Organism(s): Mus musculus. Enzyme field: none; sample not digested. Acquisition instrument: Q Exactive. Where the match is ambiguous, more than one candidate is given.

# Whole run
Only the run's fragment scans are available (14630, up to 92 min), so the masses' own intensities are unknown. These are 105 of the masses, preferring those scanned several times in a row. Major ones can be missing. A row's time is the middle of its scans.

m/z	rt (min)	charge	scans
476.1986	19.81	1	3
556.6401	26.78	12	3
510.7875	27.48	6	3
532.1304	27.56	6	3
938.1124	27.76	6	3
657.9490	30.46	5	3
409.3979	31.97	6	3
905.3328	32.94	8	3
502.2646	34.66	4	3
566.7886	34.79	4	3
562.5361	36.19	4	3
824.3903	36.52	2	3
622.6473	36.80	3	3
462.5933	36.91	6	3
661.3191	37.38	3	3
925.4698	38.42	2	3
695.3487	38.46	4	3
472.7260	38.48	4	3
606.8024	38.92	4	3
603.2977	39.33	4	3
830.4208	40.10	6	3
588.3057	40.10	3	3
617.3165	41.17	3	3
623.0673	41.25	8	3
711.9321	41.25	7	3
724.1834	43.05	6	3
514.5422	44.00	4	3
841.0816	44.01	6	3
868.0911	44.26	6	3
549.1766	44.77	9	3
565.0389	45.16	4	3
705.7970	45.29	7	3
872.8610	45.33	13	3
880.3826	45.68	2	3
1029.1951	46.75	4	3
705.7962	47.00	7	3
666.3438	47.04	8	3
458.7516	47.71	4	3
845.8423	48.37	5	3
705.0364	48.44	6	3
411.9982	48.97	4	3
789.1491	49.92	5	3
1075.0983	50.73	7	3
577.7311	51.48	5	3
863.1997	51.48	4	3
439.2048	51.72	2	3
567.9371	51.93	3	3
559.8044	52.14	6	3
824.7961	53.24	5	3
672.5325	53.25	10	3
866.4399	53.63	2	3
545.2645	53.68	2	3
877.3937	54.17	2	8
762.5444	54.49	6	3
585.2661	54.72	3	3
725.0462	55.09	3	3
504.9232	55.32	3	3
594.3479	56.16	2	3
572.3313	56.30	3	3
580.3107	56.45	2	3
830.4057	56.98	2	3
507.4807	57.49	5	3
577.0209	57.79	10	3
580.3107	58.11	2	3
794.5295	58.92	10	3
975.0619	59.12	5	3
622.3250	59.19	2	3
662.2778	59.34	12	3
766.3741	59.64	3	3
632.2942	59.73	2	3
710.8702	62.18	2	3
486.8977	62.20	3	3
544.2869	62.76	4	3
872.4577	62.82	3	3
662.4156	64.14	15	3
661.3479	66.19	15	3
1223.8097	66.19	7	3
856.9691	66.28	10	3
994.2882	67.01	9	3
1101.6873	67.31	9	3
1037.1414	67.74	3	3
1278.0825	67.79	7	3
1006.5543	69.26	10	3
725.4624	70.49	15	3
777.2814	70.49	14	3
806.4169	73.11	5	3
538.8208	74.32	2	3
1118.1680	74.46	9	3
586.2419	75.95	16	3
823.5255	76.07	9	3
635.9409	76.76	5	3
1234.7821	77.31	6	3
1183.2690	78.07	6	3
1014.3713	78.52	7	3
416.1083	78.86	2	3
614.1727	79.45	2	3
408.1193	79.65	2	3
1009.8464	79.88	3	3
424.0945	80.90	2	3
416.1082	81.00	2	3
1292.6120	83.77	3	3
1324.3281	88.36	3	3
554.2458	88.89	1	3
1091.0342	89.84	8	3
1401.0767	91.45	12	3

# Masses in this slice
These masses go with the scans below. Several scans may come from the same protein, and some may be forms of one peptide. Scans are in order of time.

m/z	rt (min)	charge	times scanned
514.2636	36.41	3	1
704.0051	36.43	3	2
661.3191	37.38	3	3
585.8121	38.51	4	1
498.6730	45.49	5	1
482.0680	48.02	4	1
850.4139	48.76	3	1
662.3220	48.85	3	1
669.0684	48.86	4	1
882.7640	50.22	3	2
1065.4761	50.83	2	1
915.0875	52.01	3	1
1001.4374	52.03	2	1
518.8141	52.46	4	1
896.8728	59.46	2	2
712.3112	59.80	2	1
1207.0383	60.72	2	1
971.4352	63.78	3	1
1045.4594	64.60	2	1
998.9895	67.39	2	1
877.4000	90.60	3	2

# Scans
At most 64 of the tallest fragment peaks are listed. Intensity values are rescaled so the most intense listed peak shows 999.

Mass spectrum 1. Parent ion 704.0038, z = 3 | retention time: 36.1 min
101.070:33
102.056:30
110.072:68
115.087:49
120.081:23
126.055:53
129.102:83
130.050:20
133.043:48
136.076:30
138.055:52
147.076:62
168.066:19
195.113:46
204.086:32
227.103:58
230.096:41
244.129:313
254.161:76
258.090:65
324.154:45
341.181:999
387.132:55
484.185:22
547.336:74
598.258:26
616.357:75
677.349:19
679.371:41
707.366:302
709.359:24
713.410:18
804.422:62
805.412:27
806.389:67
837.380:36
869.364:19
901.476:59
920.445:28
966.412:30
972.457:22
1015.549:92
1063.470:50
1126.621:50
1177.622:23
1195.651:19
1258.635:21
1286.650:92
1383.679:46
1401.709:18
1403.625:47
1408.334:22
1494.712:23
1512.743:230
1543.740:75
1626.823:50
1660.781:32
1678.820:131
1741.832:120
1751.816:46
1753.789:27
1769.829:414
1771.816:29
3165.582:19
Best hit: RPPPVC[+57.0215]PPPKC[+57.0215]PEPC[+57.0215]PPQ
Posterior probability: 99%
Source protein: Small proline-rich protein 2A1 (Sprr2a1, Q9CQK8)
Ions assigned:
Imm-Q: 101.070
Imm-E: 102.056
y1-17: 130.050
Imm-C(cam): 133.043
y1: 147.076
internal PP: 195.113
y2-17: 227.103
internal C[+57.0215]P-28: 230.096
y2: 244.129
b2: 254.161
internal C[+57.0215]P: 258.090
y3-17: 324.154
y3: 341.181
internal C[+57.0215]PE: 387.132
y4-17: 484.185
b5: 547.336
y5: 598.258
a6: 679.371
b6: 707.366
b7: 804.422
b8: 901.476
b10: 1126.621
b11: 1286.650
b13: 1512.743
a15: 1741.832
b15-18: 1751.816
b15: 1769.829

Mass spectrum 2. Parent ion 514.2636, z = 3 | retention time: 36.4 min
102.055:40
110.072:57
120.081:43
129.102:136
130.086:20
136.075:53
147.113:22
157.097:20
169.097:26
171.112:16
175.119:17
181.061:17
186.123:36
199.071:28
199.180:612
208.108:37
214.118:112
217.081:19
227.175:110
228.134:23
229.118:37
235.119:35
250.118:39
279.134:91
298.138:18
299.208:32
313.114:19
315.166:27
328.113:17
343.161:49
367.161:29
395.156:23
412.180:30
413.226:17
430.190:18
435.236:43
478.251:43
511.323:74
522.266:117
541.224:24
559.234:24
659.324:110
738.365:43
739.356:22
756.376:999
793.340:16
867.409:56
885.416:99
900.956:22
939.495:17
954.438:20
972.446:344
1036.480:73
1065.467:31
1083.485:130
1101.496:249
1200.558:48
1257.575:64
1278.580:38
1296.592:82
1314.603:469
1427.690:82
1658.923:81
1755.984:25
Best hit: IIGGVESEPHSRPY
Posterior probability: 99%
Source protein: Mast cell protease 9 (Mcpt9, O35164) (or a close relative)
Ions assigned:
Imm-E: 102.055
Imm-H: 110.072
internal GV-28: 129.102
Imm-Y: 136.075
internal GV: 157.097
internal IG: 171.112
internal ES-18: 199.071
a2: 199.180
internal GGV: 214.118
internal ES: 217.081
b2: 227.175
internal IGG: 228.134
internal VE: 229.118
internal PH: 235.119
y2: 279.134
internal GGVE: 343.161
y3: 435.236
internal PHSR: 478.251
y4: 522.266
y5: 659.324
y6-18: 738.365
y6-17: 739.356
y6: 756.376
y7-18: 867.409
y7: 885.416
y8-18: 954.438
y8: 972.446
y9-18: 1083.485
y9: 1101.496
y10: 1200.558
y11: 1257.575
y12-18: 1296.592
y12: 1314.603
y13: 1427.690

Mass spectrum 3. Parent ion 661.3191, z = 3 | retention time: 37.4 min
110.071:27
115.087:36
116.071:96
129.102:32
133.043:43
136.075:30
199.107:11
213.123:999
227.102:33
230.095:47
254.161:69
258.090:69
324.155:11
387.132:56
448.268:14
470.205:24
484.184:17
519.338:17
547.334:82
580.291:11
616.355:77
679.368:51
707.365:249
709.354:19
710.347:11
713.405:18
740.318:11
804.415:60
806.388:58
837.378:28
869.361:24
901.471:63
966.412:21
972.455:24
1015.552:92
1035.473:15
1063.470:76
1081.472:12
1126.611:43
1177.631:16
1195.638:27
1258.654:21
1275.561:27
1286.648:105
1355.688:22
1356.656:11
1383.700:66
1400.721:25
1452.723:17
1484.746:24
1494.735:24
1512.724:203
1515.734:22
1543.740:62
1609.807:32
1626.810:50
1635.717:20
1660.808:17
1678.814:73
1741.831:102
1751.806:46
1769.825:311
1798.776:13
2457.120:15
Against scan 1, the neutral mass is about 128.05 Da lighter. The peaks in common include that scan's b5, b6, b7, b8, b10, b11, b13 and b15. Shifted by that mass: that scan's y2 to 116.071 (y1 here), y3 to 213.123 (y2 here), y5 to 470.205 (y4 here).
Best hit: RPPPVC[+57.0215]PPPKC[+57.0215]PEPC[+57.0215]PP
Posterior probability: 99%
Source protein: Small proline-rich protein 2A1 (Sprr2a1, Q9CQK8)
Ions assigned:
y1: 116.071
Imm-C(cam): 133.043
internal PE-28: 199.107
y2: 213.123
internal PE: 227.102
internal C[+57.0215]P-28: 230.095
b2: 254.161
internal C[+57.0215]P: 258.090
internal PEP: 324.155
internal C[+57.0215]PE: 387.132
b4: 448.268
y4: 470.205
internal C[+57.0215]PEP: 484.184
a5: 519.338
b5: 547.334
internal PPPKC[+57.0215]: 580.291
a6: 679.368
b6: 707.365
b7: 804.415
b8: 901.471
y8-18: 966.412
y9-18: 1063.470
y9: 1081.472
b10: 1126.611
a11: 1258.654
b11: 1286.648
b12: 1383.700
a13: 1484.746
b13-18: 1494.735
b13: 1512.724
b14: 1609.807
a15: 1741.831
b15-18: 1751.806
b15: 1769.825

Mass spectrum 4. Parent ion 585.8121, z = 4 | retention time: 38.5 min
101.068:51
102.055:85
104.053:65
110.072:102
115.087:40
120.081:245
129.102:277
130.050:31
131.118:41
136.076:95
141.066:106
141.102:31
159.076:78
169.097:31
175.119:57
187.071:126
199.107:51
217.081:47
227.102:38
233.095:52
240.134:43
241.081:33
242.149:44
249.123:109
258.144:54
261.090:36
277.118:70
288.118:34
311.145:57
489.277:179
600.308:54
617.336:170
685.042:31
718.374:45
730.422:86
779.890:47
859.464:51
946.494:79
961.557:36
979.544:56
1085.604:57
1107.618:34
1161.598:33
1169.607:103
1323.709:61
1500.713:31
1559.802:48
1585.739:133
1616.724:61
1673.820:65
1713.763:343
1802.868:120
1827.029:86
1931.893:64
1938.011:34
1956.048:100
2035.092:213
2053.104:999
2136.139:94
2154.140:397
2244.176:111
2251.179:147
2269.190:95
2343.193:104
Best hit: ADTPENLRLKQQSELQSQVR
Posterior probability: 99%
Source protein: LIM and SH3 domain protein 1 (Lasp1, Q61792)
Ions assigned:
Imm-E: 102.055
a2: 159.076
y1: 175.119
b2: 187.071
internal TP: 199.107
internal DT: 217.081
internal PE: 227.102
internal LQ: 242.149
b3: 288.118
y4: 489.277
y5-17: 600.308
y5: 617.336
y17^3+: 685.042
y6: 730.422
y7: 859.464
y8: 946.494
y15: 1827.029
y16: 1956.048
y17-18: 2035.092
y17: 2053.104
y18-18: 2136.139
y18: 2154.140
y19-18: 2251.179
y19: 2269.190

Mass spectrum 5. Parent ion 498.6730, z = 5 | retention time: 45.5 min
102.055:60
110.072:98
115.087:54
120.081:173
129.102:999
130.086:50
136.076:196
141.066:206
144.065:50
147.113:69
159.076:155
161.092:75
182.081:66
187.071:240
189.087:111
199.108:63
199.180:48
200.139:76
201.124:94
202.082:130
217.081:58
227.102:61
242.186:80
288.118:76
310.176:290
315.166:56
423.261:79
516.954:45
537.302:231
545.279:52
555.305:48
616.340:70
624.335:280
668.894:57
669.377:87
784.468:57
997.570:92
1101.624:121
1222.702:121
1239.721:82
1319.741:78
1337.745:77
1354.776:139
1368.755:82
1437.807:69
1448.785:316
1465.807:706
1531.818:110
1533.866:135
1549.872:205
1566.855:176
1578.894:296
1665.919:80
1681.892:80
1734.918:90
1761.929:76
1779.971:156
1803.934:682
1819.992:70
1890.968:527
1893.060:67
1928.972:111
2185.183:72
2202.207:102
Best hit: ADTPELQRIKKTQDQISNIKY
Posterior probability: 90%
Source protein: LIM and SH3 domain protein 1 (Lasp1, Q61792)
Ions assigned:
Imm-E: 102.055
Imm-Y: 136.076
a2: 159.076
y1: 182.081
b2: 187.071
b3: 288.118
y2: 310.176
internal ISN: 315.166
y3: 423.261
y4: 537.302
y5: 624.335
y18^2+: 1101.624
y12-17: 1448.785
y12: 1465.807
y13: 1578.894
b15-18: 1734.918
y18-17: 2185.183
y18: 2202.207

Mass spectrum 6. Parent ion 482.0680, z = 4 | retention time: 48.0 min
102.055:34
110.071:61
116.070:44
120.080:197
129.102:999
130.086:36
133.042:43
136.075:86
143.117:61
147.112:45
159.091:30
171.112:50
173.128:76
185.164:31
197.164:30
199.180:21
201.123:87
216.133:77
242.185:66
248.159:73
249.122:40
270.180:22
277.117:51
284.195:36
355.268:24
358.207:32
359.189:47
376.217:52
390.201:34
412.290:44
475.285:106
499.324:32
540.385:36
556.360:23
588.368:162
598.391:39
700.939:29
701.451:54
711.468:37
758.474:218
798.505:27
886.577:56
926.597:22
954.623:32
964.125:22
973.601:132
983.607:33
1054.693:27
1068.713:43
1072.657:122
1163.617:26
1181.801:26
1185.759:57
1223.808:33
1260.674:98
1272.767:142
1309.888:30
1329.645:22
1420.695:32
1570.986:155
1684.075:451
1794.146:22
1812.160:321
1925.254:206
Best hit: IKLGLKSLVSKGILVQTK
Posterior probability: 99%
Source protein: Histone H1.2 (H1-2, P15864)
Ions assigned:
y2-17^2+: 116.070
y1-18: 129.102
y1-17: 130.086
internal LG-28: 143.117
y1: 147.112
internal LG: 171.112
internal SL-28: 173.128
internal SL: 201.123
internal KS: 216.133
b2: 242.185
y2: 248.159
internal LGL: 284.195
b3: 355.268
y3-18: 358.207
y3-17: 359.189
y3: 376.217
b4: 412.290
y4: 475.285
y5: 588.368
y13^2+: 700.939
y6: 701.451
y7: 758.474
y8: 886.577
y9: 973.601
y10: 1072.657
y11: 1185.759
y12: 1272.767
y15: 1570.986
y16: 1684.075
y17-18: 1794.146
y17: 1812.160
parent: 1925.254

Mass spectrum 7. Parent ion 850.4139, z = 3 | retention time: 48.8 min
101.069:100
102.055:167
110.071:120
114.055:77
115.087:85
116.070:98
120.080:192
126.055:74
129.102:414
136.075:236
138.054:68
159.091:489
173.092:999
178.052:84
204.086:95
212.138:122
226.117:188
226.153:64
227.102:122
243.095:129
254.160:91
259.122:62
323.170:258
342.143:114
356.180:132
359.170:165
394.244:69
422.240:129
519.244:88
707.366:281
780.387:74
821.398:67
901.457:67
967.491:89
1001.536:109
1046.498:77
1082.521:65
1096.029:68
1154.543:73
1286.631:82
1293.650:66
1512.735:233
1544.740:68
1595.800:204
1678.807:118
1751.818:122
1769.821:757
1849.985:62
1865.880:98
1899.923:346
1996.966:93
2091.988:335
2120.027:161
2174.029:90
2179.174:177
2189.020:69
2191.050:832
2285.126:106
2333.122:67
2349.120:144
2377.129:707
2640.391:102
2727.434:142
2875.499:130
Against scan 1, this peptide measures about 439.23 Da heavier. Recurring here: that scan's b2, b6, b8, b11, b13 and b15.
Best hit: RPPPVC[+57.0215]PPPKC[+57.0215]PEPC[+57.0215]PPQVWPG
Posterior probability: 90%
Source protein: Small proline-rich protein 2A1 (Sprr2a1, Q9CQK8)
Ions assigned:
Imm-E: 102.055
Imm-W: 159.091
y2: 173.092
internal PQ: 226.117
internal PK: 226.153
internal PE: 227.102
b2: 254.160
internal PPQ: 323.170
y3: 359.170
internal PPQV: 422.240
b6: 707.366
b8: 901.457
b18^2+: 1046.498
b19^2+: 1096.029
b11: 1286.631
b13: 1512.735
b15-18: 1751.818
b15: 1769.821
b18: 2091.988
b19-17: 2174.029
b19: 2191.050
a20: 2349.120
b20: 2377.129

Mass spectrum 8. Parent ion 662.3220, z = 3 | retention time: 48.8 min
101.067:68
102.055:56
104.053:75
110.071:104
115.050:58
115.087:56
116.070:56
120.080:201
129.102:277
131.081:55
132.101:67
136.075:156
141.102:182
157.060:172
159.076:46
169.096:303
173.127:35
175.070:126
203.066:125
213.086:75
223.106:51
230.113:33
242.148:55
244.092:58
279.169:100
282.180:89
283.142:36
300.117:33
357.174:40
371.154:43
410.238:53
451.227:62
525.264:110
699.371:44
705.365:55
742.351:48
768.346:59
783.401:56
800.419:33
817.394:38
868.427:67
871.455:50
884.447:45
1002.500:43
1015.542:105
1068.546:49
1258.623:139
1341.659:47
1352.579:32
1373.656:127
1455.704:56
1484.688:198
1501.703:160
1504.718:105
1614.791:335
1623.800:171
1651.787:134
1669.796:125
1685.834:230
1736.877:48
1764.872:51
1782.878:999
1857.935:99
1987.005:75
Best hit: SDPALQDAGDTSKKEYFI
Posterior probability: 99%
Source protein: Glycophorin-C (Gypc, Q78HU7)
Ions assigned:
Imm-E: 102.055
Imm-F: 120.080
y1: 132.101
Imm-Y: 136.075
internal PA-28: 141.102
internal PA: 169.096
a2: 175.070
b2: 203.066
internal DP: 213.086
internal LQ: 242.148
internal QD: 244.092
y2: 279.169
internal PAL: 282.180
b3: 300.117
internal LQD: 357.174
b4: 371.154
internal PALQ: 410.238
internal PALQD: 525.264
y5: 699.371
y13-18^2+: 742.351
y8: 1015.542
y11: 1258.623
y12: 1373.656
y13-17: 1484.688
y13: 1501.703
y14: 1614.791
y15: 1685.834
y16-18: 1764.872
y16: 1782.878

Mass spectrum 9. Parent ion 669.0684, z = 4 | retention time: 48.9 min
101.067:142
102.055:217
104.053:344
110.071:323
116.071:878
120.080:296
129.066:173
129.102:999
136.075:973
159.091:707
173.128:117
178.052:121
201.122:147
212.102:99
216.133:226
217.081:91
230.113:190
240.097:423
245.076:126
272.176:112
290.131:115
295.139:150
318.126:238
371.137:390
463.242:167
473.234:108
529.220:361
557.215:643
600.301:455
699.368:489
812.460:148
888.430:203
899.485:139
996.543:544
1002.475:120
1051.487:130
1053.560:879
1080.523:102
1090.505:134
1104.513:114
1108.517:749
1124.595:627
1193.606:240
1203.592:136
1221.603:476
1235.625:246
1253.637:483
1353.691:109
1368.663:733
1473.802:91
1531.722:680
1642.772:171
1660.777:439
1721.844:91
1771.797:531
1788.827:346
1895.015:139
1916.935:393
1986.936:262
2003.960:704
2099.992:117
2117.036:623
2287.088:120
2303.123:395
Best hit: [-17.0265]-QQMWISKQEYDEAGPSIVHRKC[+57.0215]
Posterior probability: 99%
Source protein: Actin, aortic smooth muscle (Acta2, P62737) (or a close relative)
Ions assigned:
Imm-E: 102.055
Imm-M: 104.053
Imm-H: 110.071
internal AG: 129.066
Imm-Y: 136.075
Imm-W: 159.091
internal IS-28: 173.128
internal IS: 201.122
a2: 212.102
internal SK: 216.133
internal DE-28: 217.081
b2: 240.097
internal DE: 245.076
internal MW-28: 290.131
internal MW: 318.126
b3: 371.137
y3: 463.242
internal SKQE: 473.234
a4: 529.220
b4: 557.215
y4: 600.301
y5: 699.368
y6: 812.460
y7: 899.485
y8: 996.543
y17^2+: 1002.475
y9: 1053.560
y10: 1124.595
y11-18: 1235.625
y11: 1253.637
y12: 1368.663
y13: 1531.722
y14-18: 1642.772
y14: 1660.777
y15-17: 1771.797
y15: 1788.827
y16: 1916.935
y17-17: 1986.936
y17: 2003.960
y18-17: 2099.992
y18: 2117.036
y19: 2303.123

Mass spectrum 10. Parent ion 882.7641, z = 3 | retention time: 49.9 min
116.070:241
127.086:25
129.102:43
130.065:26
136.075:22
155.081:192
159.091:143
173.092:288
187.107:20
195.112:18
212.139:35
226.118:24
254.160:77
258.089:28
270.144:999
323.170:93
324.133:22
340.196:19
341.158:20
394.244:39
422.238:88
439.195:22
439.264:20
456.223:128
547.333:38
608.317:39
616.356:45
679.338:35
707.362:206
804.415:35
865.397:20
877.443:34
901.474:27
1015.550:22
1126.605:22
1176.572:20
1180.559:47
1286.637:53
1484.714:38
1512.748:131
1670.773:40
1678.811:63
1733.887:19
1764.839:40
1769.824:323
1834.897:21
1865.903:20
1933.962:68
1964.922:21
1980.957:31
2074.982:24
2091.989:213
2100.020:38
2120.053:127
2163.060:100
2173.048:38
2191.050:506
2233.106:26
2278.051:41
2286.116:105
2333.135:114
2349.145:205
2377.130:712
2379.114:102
Relative to scan 7, this peptide measures about 97.05 Da heavier. Shared peaks include that scan's b6, b8, b11, b13, b15, b18, b19 and b20. Moved by the same mass: that scan's y2 to 270.144 (y3 here), y3 to 456.223 (y4 here).
Best hit: RPPPVC[+57.0215]PPPKC[+57.0215]PEPC[+57.0215]PPQVWPGP
Posterior probability: 99%
Source protein: Small proline-rich protein 2A1 (Sprr2a1, Q9CQK8)
Ions assigned:
y1: 116.070
y2-18: 155.081
Imm-W: 159.091
y2: 173.092
internal PP: 195.112
internal PQ: 226.118
b2: 254.160
internal C[+57.0215]P: 258.089
y3: 270.144
internal PPQ: 323.170
internal WPG: 341.158
internal PPQV: 422.238
y4: 456.223
b5: 547.333
internal PPQVW: 608.317
b6: 707.362
b7: 804.415
b8: 901.474
b10: 1126.605
b20-17^2+: 1180.559
b11: 1286.637
b13: 1512.748
b15: 1769.824
b18: 2091.989
a19: 2163.060
b19-18: 2173.048
b19: 2191.050
y20-18: 2278.051
a20: 2349.145
b20: 2377.130

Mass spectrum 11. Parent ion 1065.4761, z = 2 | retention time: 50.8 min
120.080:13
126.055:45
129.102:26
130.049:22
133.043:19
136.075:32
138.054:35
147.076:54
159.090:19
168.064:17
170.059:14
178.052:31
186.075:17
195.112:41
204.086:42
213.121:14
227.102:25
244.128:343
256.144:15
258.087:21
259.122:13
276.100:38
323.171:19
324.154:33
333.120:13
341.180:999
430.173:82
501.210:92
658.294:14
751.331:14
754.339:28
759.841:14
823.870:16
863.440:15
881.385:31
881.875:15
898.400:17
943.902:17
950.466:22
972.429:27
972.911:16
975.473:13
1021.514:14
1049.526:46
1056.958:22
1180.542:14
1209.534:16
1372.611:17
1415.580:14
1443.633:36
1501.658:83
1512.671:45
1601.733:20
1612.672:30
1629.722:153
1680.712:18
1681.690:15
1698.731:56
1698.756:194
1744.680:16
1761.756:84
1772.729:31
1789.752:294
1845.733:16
Best hit: WPGPC[+57.0215]RPVVC[+57.0215]YEQC[+57.0215]PPQ
Posterior probability: 95%
Source protein: Small proline-rich protein 2A1 (Sprr2a1, Q9CQK8)
Ions assigned:
y1-17: 130.049
Imm-C(cam): 133.043
Imm-Y: 136.075
y1: 147.076
Imm-W: 159.090
internal PP: 195.112
y2-17: 227.102
y2: 244.128
a2: 256.144
internal PC[+57.0215]: 258.087
y3-18: 323.171
y3-17: 324.154
y3: 341.180
y4: 501.210
b12^2+: 751.331
b6: 754.339
b15^2+: 943.902
b8: 950.466
y16^2+: 972.429
b9: 1049.526
parent-17^2+: 1056.958
b11: 1372.611
b12: 1501.658
a13: 1601.733
b13-17: 1612.672
b13: 1629.722
a14: 1761.756
b14-17: 1772.729
b14: 1789.752

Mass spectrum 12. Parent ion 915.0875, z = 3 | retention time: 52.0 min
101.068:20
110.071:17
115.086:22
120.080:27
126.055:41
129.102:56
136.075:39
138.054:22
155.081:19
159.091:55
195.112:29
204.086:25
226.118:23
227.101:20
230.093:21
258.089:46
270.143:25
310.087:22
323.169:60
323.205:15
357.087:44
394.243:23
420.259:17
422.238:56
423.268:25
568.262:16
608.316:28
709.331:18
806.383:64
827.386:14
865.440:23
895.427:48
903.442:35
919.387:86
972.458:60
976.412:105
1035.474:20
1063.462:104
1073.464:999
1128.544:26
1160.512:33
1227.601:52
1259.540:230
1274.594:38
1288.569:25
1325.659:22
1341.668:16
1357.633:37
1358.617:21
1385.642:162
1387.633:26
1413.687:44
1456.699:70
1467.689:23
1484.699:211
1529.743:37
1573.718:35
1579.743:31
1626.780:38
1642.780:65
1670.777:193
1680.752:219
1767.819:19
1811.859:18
Best hit: PPPKC[+57.0215]PEPC[+57.0215]PPQVWPGPC[+57.0215]RPVMC[+57.0215]
Posterior probability: 98%
Source protein: Small proline-rich protein 2A1 (Sprr2a1, Q9CQK8)
Ions assigned:
internal PG: 155.081
Imm-W: 159.091
b2: 195.112
internal PQ: 226.118
internal PE: 227.101
internal C[+57.0215]P-28: 230.093
internal C[+57.0215]P: 258.089
y2: 310.087
internal PPQ: 323.169
internal PPK: 323.205
b4: 420.259
internal PPQV: 422.238
internal PGPC[+57.0215]R: 568.262
internal PPQVW: 608.316
internal PPKC[+57.0215]PE: 709.331
b7: 806.383
b14-17^2+: 827.386
b8: 903.442
y7: 919.387
y8: 976.412
a9: 1035.474
b9: 1063.462
y9: 1073.464
b10: 1160.512
y10: 1259.540
b22-17^2+: 1274.594
a12: 1357.633
y11: 1358.617
b12: 1385.642
a13: 1456.699
b13-17: 1467.689
b13: 1484.699
a14: 1642.780
b14: 1670.777
y14: 1680.752
b15: 1767.819

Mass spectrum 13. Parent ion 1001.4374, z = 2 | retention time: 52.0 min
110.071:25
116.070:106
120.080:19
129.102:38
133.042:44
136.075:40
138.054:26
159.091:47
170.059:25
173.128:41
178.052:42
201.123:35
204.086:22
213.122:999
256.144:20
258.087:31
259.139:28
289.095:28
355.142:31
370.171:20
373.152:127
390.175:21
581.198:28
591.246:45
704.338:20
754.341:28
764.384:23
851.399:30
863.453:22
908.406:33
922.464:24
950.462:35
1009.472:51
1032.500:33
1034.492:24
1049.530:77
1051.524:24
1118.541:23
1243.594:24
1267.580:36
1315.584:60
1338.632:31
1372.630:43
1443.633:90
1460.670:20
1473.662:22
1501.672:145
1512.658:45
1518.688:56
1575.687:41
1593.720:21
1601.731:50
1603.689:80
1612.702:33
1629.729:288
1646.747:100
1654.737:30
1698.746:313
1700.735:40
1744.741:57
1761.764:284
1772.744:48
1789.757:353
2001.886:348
Compared with scan 11, the neutral mass is about 128.08 Da lighter. Recurring here: scan 11's b6, b8, b9, b11, b12, b13 and b14. Moved by the same mass, divided by the ion's charge: that scan's y16^2+ to 908.406 (y15^2+ here).
Best hit: WPGPC[+57.0215]RPVVC[+57.0215]YEQC[+57.0215]PP
Posterior probability: 99%
Source protein: Small proline-rich protein 2A1 (Sprr2a1, Q9CQK8)
Ions assigned:
y1: 116.070
Imm-C(cam): 133.042
Imm-Y: 136.075
Imm-W: 159.091
y2: 213.122
a2: 256.144
internal QC[+57.0215]: 289.095
y3-18: 355.142
y3: 373.152
internal C[+57.0215]YEQ: 581.198
b6: 754.341
b7: 851.399
y15^2+: 908.406
a8: 922.464
b8: 950.462
b9-17: 1032.500
b9: 1049.530
b11: 1372.630
b12: 1501.672
a13: 1601.731
b13-17: 1612.702
b13: 1629.729
y14-18: 1700.735
a14: 1761.764
b14-17: 1772.744
b14: 1789.757

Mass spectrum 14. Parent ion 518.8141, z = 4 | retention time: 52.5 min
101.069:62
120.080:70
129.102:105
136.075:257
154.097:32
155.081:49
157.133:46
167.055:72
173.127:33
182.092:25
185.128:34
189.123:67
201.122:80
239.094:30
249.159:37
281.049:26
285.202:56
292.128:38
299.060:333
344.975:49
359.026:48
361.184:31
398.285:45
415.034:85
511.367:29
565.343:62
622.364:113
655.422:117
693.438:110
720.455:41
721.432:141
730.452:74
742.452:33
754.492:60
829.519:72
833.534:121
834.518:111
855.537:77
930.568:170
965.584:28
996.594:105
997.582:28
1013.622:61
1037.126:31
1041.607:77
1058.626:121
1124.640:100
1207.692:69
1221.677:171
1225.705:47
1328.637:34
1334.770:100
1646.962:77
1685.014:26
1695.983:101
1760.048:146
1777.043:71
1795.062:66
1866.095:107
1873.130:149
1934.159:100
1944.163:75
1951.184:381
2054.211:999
Best hit: QALLRGVLYQTVSRKVALG
Posterior probability: 99%
Source protein: Collagen alpha-1(VI) chain (Col6a1, Q04857)
Ions assigned:
a1: 101.069
Imm-Y: 136.075
internal AL-28: 157.133
internal TV-28: 173.127
b2-18: 182.092
internal AL: 185.128
y2: 189.123
internal TV: 201.122
internal RK: 285.202
internal YQ: 292.128
b5-17: 565.343
b11^2+: 622.364
b7-18: 720.455
b7-17: 721.432
y7: 730.452
y8: 829.519
b8-18: 833.534
b8-17: 834.518
y9: 930.568
b9-18: 996.594
b9-17: 997.582
y10-17: 1041.607
y10: 1058.626
b11-18: 1225.705
y12: 1334.770
y15: 1646.962
b15-18: 1695.983
y16: 1760.048
b16-18: 1795.062
b17-18: 1866.095
y17: 1873.130
y18: 1944.163

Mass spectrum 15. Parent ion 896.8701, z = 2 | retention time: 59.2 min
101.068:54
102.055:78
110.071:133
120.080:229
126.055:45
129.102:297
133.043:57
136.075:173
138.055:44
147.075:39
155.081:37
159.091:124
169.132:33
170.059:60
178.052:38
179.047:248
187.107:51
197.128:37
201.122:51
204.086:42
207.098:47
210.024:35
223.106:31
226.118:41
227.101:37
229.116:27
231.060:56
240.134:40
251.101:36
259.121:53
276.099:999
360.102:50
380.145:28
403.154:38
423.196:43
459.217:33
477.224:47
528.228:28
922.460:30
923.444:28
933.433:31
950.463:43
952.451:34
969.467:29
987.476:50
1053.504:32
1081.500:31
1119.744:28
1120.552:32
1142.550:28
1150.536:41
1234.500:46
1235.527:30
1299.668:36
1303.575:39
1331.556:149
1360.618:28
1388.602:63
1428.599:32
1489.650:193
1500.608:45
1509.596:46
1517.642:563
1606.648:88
Best hit: WPGPC[+57.0215]RPVMC[+57.0215]FEPC[+57.0215]
Posterior probability: 90%
Source protein: Small proline-rich protein 2A1 (Sprr2a1, Q9CQK8)
Ions assigned:
Imm-E: 102.055
Imm-F: 120.080
Imm-C(cam): 133.043
internal PG: 155.081
Imm-W: 159.091
internal PV-28: 169.132
y1: 179.047
internal PV: 197.128
internal EP: 227.101
y2: 276.099
a8: 922.460
b8-17: 933.433
b8: 950.463
a9: 1053.504
b9: 1081.500
b11: 1388.602
a12: 1489.650
b12-17: 1500.608
y12: 1509.596
b12: 1517.642
y13: 1606.648

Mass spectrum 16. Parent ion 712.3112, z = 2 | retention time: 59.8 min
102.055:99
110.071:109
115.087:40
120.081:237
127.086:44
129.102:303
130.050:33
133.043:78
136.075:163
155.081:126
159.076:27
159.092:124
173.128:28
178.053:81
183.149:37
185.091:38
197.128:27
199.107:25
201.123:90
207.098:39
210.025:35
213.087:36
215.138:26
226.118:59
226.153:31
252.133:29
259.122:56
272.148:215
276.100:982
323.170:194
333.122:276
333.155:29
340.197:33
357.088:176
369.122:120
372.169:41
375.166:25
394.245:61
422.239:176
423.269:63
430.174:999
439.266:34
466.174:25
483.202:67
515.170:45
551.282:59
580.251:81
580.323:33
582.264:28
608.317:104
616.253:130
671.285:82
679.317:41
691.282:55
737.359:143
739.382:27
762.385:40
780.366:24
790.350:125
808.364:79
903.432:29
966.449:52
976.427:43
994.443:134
Best hit: EPC[+57.0215]PPQVWPGPC[+57.0215]
Posterior probability: 90%
Source protein: Small proline-rich protein 2A1 (Sprr2a1, Q9CQK8)
Ions assigned:
a1: 102.055
internal PG-28: 127.086
Imm-C(cam): 133.043
internal PG: 155.081
Imm-W: 159.092
a2: 199.107
internal PQ: 226.118
internal PGP: 252.133
y2: 276.100
internal PPQ: 323.170
y3: 333.122
b3-18: 369.122
internal PPQV: 422.239
y4: 430.174
b4-18: 466.174
internal C[+57.0215]PPQ: 483.202
internal PC[+57.0215]PPQ: 580.251
internal PPQVW: 608.317
y5: 616.253
internal PC[+57.0215]PPQV: 679.317
b6-18: 691.282
a7: 780.366
b7-18: 790.350
b7: 808.364
a8: 966.449
b8-18: 976.427
b8: 994.443

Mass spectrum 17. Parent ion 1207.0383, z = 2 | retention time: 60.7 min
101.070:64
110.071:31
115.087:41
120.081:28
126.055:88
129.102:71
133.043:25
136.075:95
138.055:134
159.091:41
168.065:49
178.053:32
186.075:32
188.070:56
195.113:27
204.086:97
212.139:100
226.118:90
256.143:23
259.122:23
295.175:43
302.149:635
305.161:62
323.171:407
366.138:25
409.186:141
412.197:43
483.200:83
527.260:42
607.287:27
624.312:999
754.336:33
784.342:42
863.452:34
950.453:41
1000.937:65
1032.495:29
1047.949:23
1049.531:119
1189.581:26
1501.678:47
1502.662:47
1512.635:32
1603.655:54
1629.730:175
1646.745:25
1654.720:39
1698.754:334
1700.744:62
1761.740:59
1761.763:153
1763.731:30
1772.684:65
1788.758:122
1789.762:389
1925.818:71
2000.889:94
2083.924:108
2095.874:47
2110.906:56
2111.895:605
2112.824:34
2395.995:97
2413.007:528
Relative to scan 11, this peptide measures about 283.12 Da heavier. Shared peaks include scan 11's b6, b8, b9, b12, b13 and b14. Shifted by that mass: scan 11's y2 to 527.260 (y4 here), y3 to 624.312 (y5 here), y4 to 784.342 (y6 here).
Best hit: WPGPC[+57.0215]RPVVC[+57.0215]YEQC[+57.0215]PPQPW
Posterior probability: 90%
Source protein: Small proline-rich protein 2A1 (Sprr2a1, Q9CQK8)
Ions assigned:
Imm-Q: 101.070
Imm-C(cam): 133.043
Imm-Y: 136.075
Imm-W: 159.091
internal PP: 195.113
internal PQ: 226.118
a2: 256.143
y2: 302.149
internal PPQ: 323.171
y3-18: 412.197
internal QC[+57.0215]PP: 483.200
y4: 527.260
y5-17: 607.287
y5: 624.312
b6: 754.336
y6: 784.342
b8: 950.453
b9-17: 1032.495
b17-17^2+: 1047.949
b9: 1049.531
b12: 1501.678
b13: 1629.730
a14: 1761.763
b14: 1789.762
a17: 2083.924
b17: 2111.895

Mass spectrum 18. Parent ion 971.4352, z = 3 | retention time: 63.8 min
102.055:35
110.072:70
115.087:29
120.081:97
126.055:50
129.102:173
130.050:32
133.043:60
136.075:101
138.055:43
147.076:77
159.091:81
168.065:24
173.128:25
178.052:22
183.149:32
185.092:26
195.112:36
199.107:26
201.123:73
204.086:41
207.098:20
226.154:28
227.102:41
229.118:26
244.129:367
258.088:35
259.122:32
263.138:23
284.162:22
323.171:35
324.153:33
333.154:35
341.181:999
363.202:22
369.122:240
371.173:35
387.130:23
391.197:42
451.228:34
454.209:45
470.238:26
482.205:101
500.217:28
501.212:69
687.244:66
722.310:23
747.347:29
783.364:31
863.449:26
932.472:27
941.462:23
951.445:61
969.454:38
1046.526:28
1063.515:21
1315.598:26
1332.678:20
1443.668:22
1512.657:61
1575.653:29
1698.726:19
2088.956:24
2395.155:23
Against scan 11, the neutral mass is about 782.35 Da heavier. Shared peaks include scan 11's y1, y2, y3 and y4.
Best hit: EPC[+57.0215]LPSVWPGPC[+57.0215]RPVVC[+57.0215]YEQC[+57.0215]PPQ
Posterior probability: 90%
Source protein: Small proline-rich protein 2A1 (Sprr2a1, Q9CQK8)
Ions assigned:
a1: 102.055
y1-17: 130.050
Imm-C(cam): 133.043
Imm-Y: 136.075
y1: 147.076
Imm-W: 159.091
internal PS: 185.092
internal PP: 195.112
a2: 199.107
b2: 227.102
y2: 244.129
internal PC[+57.0215]: 258.088
internal PSV: 284.162
y3-18: 323.171
y3-17: 324.153
y3: 341.181
b3-18: 369.122
internal PC[+57.0215]L: 371.173
b3: 387.130
internal PSVW: 470.238
b4-18: 482.205
b4: 500.217
y4: 501.212
b7: 783.364
b8-18: 951.445
b8: 969.454

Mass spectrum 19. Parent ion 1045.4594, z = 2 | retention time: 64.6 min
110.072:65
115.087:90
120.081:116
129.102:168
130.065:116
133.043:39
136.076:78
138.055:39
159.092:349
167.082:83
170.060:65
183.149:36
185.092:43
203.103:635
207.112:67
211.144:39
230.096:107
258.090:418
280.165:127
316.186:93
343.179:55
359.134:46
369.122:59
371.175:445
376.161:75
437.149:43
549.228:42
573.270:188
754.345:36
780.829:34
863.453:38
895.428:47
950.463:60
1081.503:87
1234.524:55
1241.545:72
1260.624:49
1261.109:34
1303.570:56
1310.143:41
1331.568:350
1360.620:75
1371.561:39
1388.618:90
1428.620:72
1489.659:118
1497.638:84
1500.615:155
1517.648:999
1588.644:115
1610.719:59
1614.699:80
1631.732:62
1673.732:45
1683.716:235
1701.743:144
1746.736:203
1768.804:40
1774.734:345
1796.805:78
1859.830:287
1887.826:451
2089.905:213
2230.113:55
Compared with scan 15, the neutral mass is about 297.18 Da heavier. Recurring here: that scan's b8, b9, b11 and b12. Moved by the same mass: that scan's y2 to 573.270 (y5 here).
Best hit: WPGPC[+57.0215]RPVMC[+57.0215]FEPC[+57.0215]LPS
Posterior probability: 99%
Source protein: Small proline-rich protein 2A1 (Sprr2a1, Q9CQK8)
Ions assigned:
Imm-F: 120.081
Imm-C(cam): 133.043
Imm-W: 159.092
internal LP-28: 183.149
y2-18: 185.092
y2: 203.103
internal LP: 211.144
internal PC[+57.0215]-28: 230.096
internal PC[+57.0215]: 258.090
y3: 316.186
internal PC[+57.0215]L: 371.175
internal C[+57.0215]FE: 437.149
y5: 573.270
b6: 754.345
b8: 950.463
b9: 1081.503
b10: 1241.545
b11: 1388.618
a12: 1489.659
b12-17: 1500.615
b12: 1517.648
b13: 1614.699
a14: 1746.736
b14: 1774.734
a15: 1859.830
b15: 1887.826
parent: 2089.905

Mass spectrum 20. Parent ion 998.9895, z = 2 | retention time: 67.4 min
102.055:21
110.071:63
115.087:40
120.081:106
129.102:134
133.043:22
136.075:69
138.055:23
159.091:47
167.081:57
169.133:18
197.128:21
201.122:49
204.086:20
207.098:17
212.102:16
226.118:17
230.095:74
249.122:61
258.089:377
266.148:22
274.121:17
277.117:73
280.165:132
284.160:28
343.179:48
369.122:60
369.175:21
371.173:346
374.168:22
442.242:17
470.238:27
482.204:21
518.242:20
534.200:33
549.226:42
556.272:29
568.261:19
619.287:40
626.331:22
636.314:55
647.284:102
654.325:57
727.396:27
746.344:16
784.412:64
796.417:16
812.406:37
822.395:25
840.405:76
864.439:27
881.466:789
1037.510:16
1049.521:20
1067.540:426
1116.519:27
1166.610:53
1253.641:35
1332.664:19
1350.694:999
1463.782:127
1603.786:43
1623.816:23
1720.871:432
Best hit: FEPC[+57.0215]LPSVWPGPC[+57.0215]RPVV
Posterior probability: 99%
Source protein: Small proline-rich protein 2A1 (Sprr2a1, Q9CQK8)
Ions assigned:
Imm-E: 102.055
Imm-F: 120.081
Imm-C(cam): 133.043
Imm-W: 159.091
internal PV-28: 169.133
internal PV: 197.128
internal PC[+57.0215]-28: 230.095
a2: 249.122
internal PC[+57.0215]: 258.089
internal PSV-18: 266.148
internal C[+57.0215]L: 274.121
b2: 277.117
internal PSV: 284.160
internal PC[+57.0215]L: 371.173
b3: 374.168
internal PSVW: 470.238
b4: 534.200
internal PGPC[+57.0215]R: 568.261
a5: 619.287
b5: 647.284
internal PC[+57.0215]LPSV: 654.325
y6: 727.396
y7: 784.412
y14^2+: 812.406
y8-17: 864.439
y8: 881.466
y9: 1067.540
b9: 1116.519
y10: 1166.610
y11: 1253.641
y12: 1350.694
y13: 1463.782
y14: 1623.816
y15: 1720.871

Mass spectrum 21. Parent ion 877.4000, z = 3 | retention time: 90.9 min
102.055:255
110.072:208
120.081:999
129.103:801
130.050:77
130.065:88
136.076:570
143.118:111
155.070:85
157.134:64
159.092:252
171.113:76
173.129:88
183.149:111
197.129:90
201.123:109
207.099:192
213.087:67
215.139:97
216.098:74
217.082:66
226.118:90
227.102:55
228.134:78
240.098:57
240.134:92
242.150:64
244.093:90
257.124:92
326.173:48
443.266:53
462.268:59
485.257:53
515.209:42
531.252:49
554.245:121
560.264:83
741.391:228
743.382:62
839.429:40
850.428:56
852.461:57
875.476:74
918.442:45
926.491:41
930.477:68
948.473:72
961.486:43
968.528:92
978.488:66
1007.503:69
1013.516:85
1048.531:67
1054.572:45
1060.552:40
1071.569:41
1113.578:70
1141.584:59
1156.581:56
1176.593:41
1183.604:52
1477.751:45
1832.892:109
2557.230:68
Best hit: no confident match

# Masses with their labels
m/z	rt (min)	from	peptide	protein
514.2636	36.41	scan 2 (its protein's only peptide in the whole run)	IIGGVESEPHSRPY	Mcpt9 (or a close relative) (rests on one peptide)
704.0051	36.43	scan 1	RPPPVC[+57.0215]PPPKC[+57.0215]PEPC[+57.0215]PPQ	Sprr2a1
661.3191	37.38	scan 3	RPPPVC[+57.0215]PPPKC[+57.0215]PEPC[+57.0215]PP	Sprr2a1
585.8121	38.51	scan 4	ADTPENLRLKQQSELQSQVR	Lasp1
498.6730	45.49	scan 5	ADTPELQRIKKTQDQISNIKY	Lasp1
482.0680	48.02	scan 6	IKLGLKSLVSKGILVQTK	H1-2
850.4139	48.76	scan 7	RPPPVC[+57.0215]PPPKC[+57.0215]PEPC[+57.0215]PPQVWPG	Sprr2a1
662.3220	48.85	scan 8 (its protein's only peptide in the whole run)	SDPALQDAGDTSKKEYFI	Gypc (rests on one peptide)
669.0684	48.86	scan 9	[-17.0265]-QQMWISKQEYDEAGPSIVHRKC[+57.0215]	Acta2 (or a close relative)
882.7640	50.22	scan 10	RPPPVC[+57.0215]PPPKC[+57.0215]PEPC[+57.0215]PPQVWPGP	Sprr2a1
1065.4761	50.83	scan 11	WPGPC[+57.0215]RPVVC[+57.0215]YEQC[+57.0215]PPQ	Sprr2a1
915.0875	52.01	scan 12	PPPKC[+57.0215]PEPC[+57.0215]PPQVWPGPC[+57.0215]RPVMC[+57.0215]	Sprr2a1
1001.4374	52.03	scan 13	WPGPC[+57.0215]RPVVC[+57.0215]YEQC[+57.0215]PP	Sprr2a1
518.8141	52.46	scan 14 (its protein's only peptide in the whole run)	QALLRGVLYQTVSRKVALG	Col6a1 (rests on one peptide)
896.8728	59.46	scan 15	WPGPC[+57.0215]RPVMC[+57.0215]FEPC[+57.0215]	Sprr2a1
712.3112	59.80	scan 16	EPC[+57.0215]PPQVWPGPC[+57.0215]	Sprr2a1
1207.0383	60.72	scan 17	WPGPC[+57.0215]RPVVC[+57.0215]YEQC[+57.0215]PPQPW	Sprr2a1
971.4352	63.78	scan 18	EPC[+57.0215]LPSVWPGPC[+57.0215]RPVVC[+57.0215]YEQC[+57.0215]PPQ	Sprr2a1
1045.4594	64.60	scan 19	WPGPC[+57.0215]RPVMC[+57.0215]FEPC[+57.0215]LPS	Sprr2a1
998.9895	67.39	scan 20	FEPC[+57.0215]LPSVWPGPC[+57.0215]RPVV	Sprr2a1
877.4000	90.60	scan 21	unknown	-

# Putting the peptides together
- Scans 1, 3, 7, 10, 11, 12, 13, 15, 16, 17, 18, 19 and 20: 13 peptides of Small proline-rich protein 2A1 (Sprr2a1, Q9CQK8). These scans cover residues 13-68 of its 83 residues.
- Scans 4 and 5: 2 peptides of LIM and SH3 domain protein 1 (Lasp1, Q61792). These scans cover residues 66-85 and 102-122 of its 263 residues.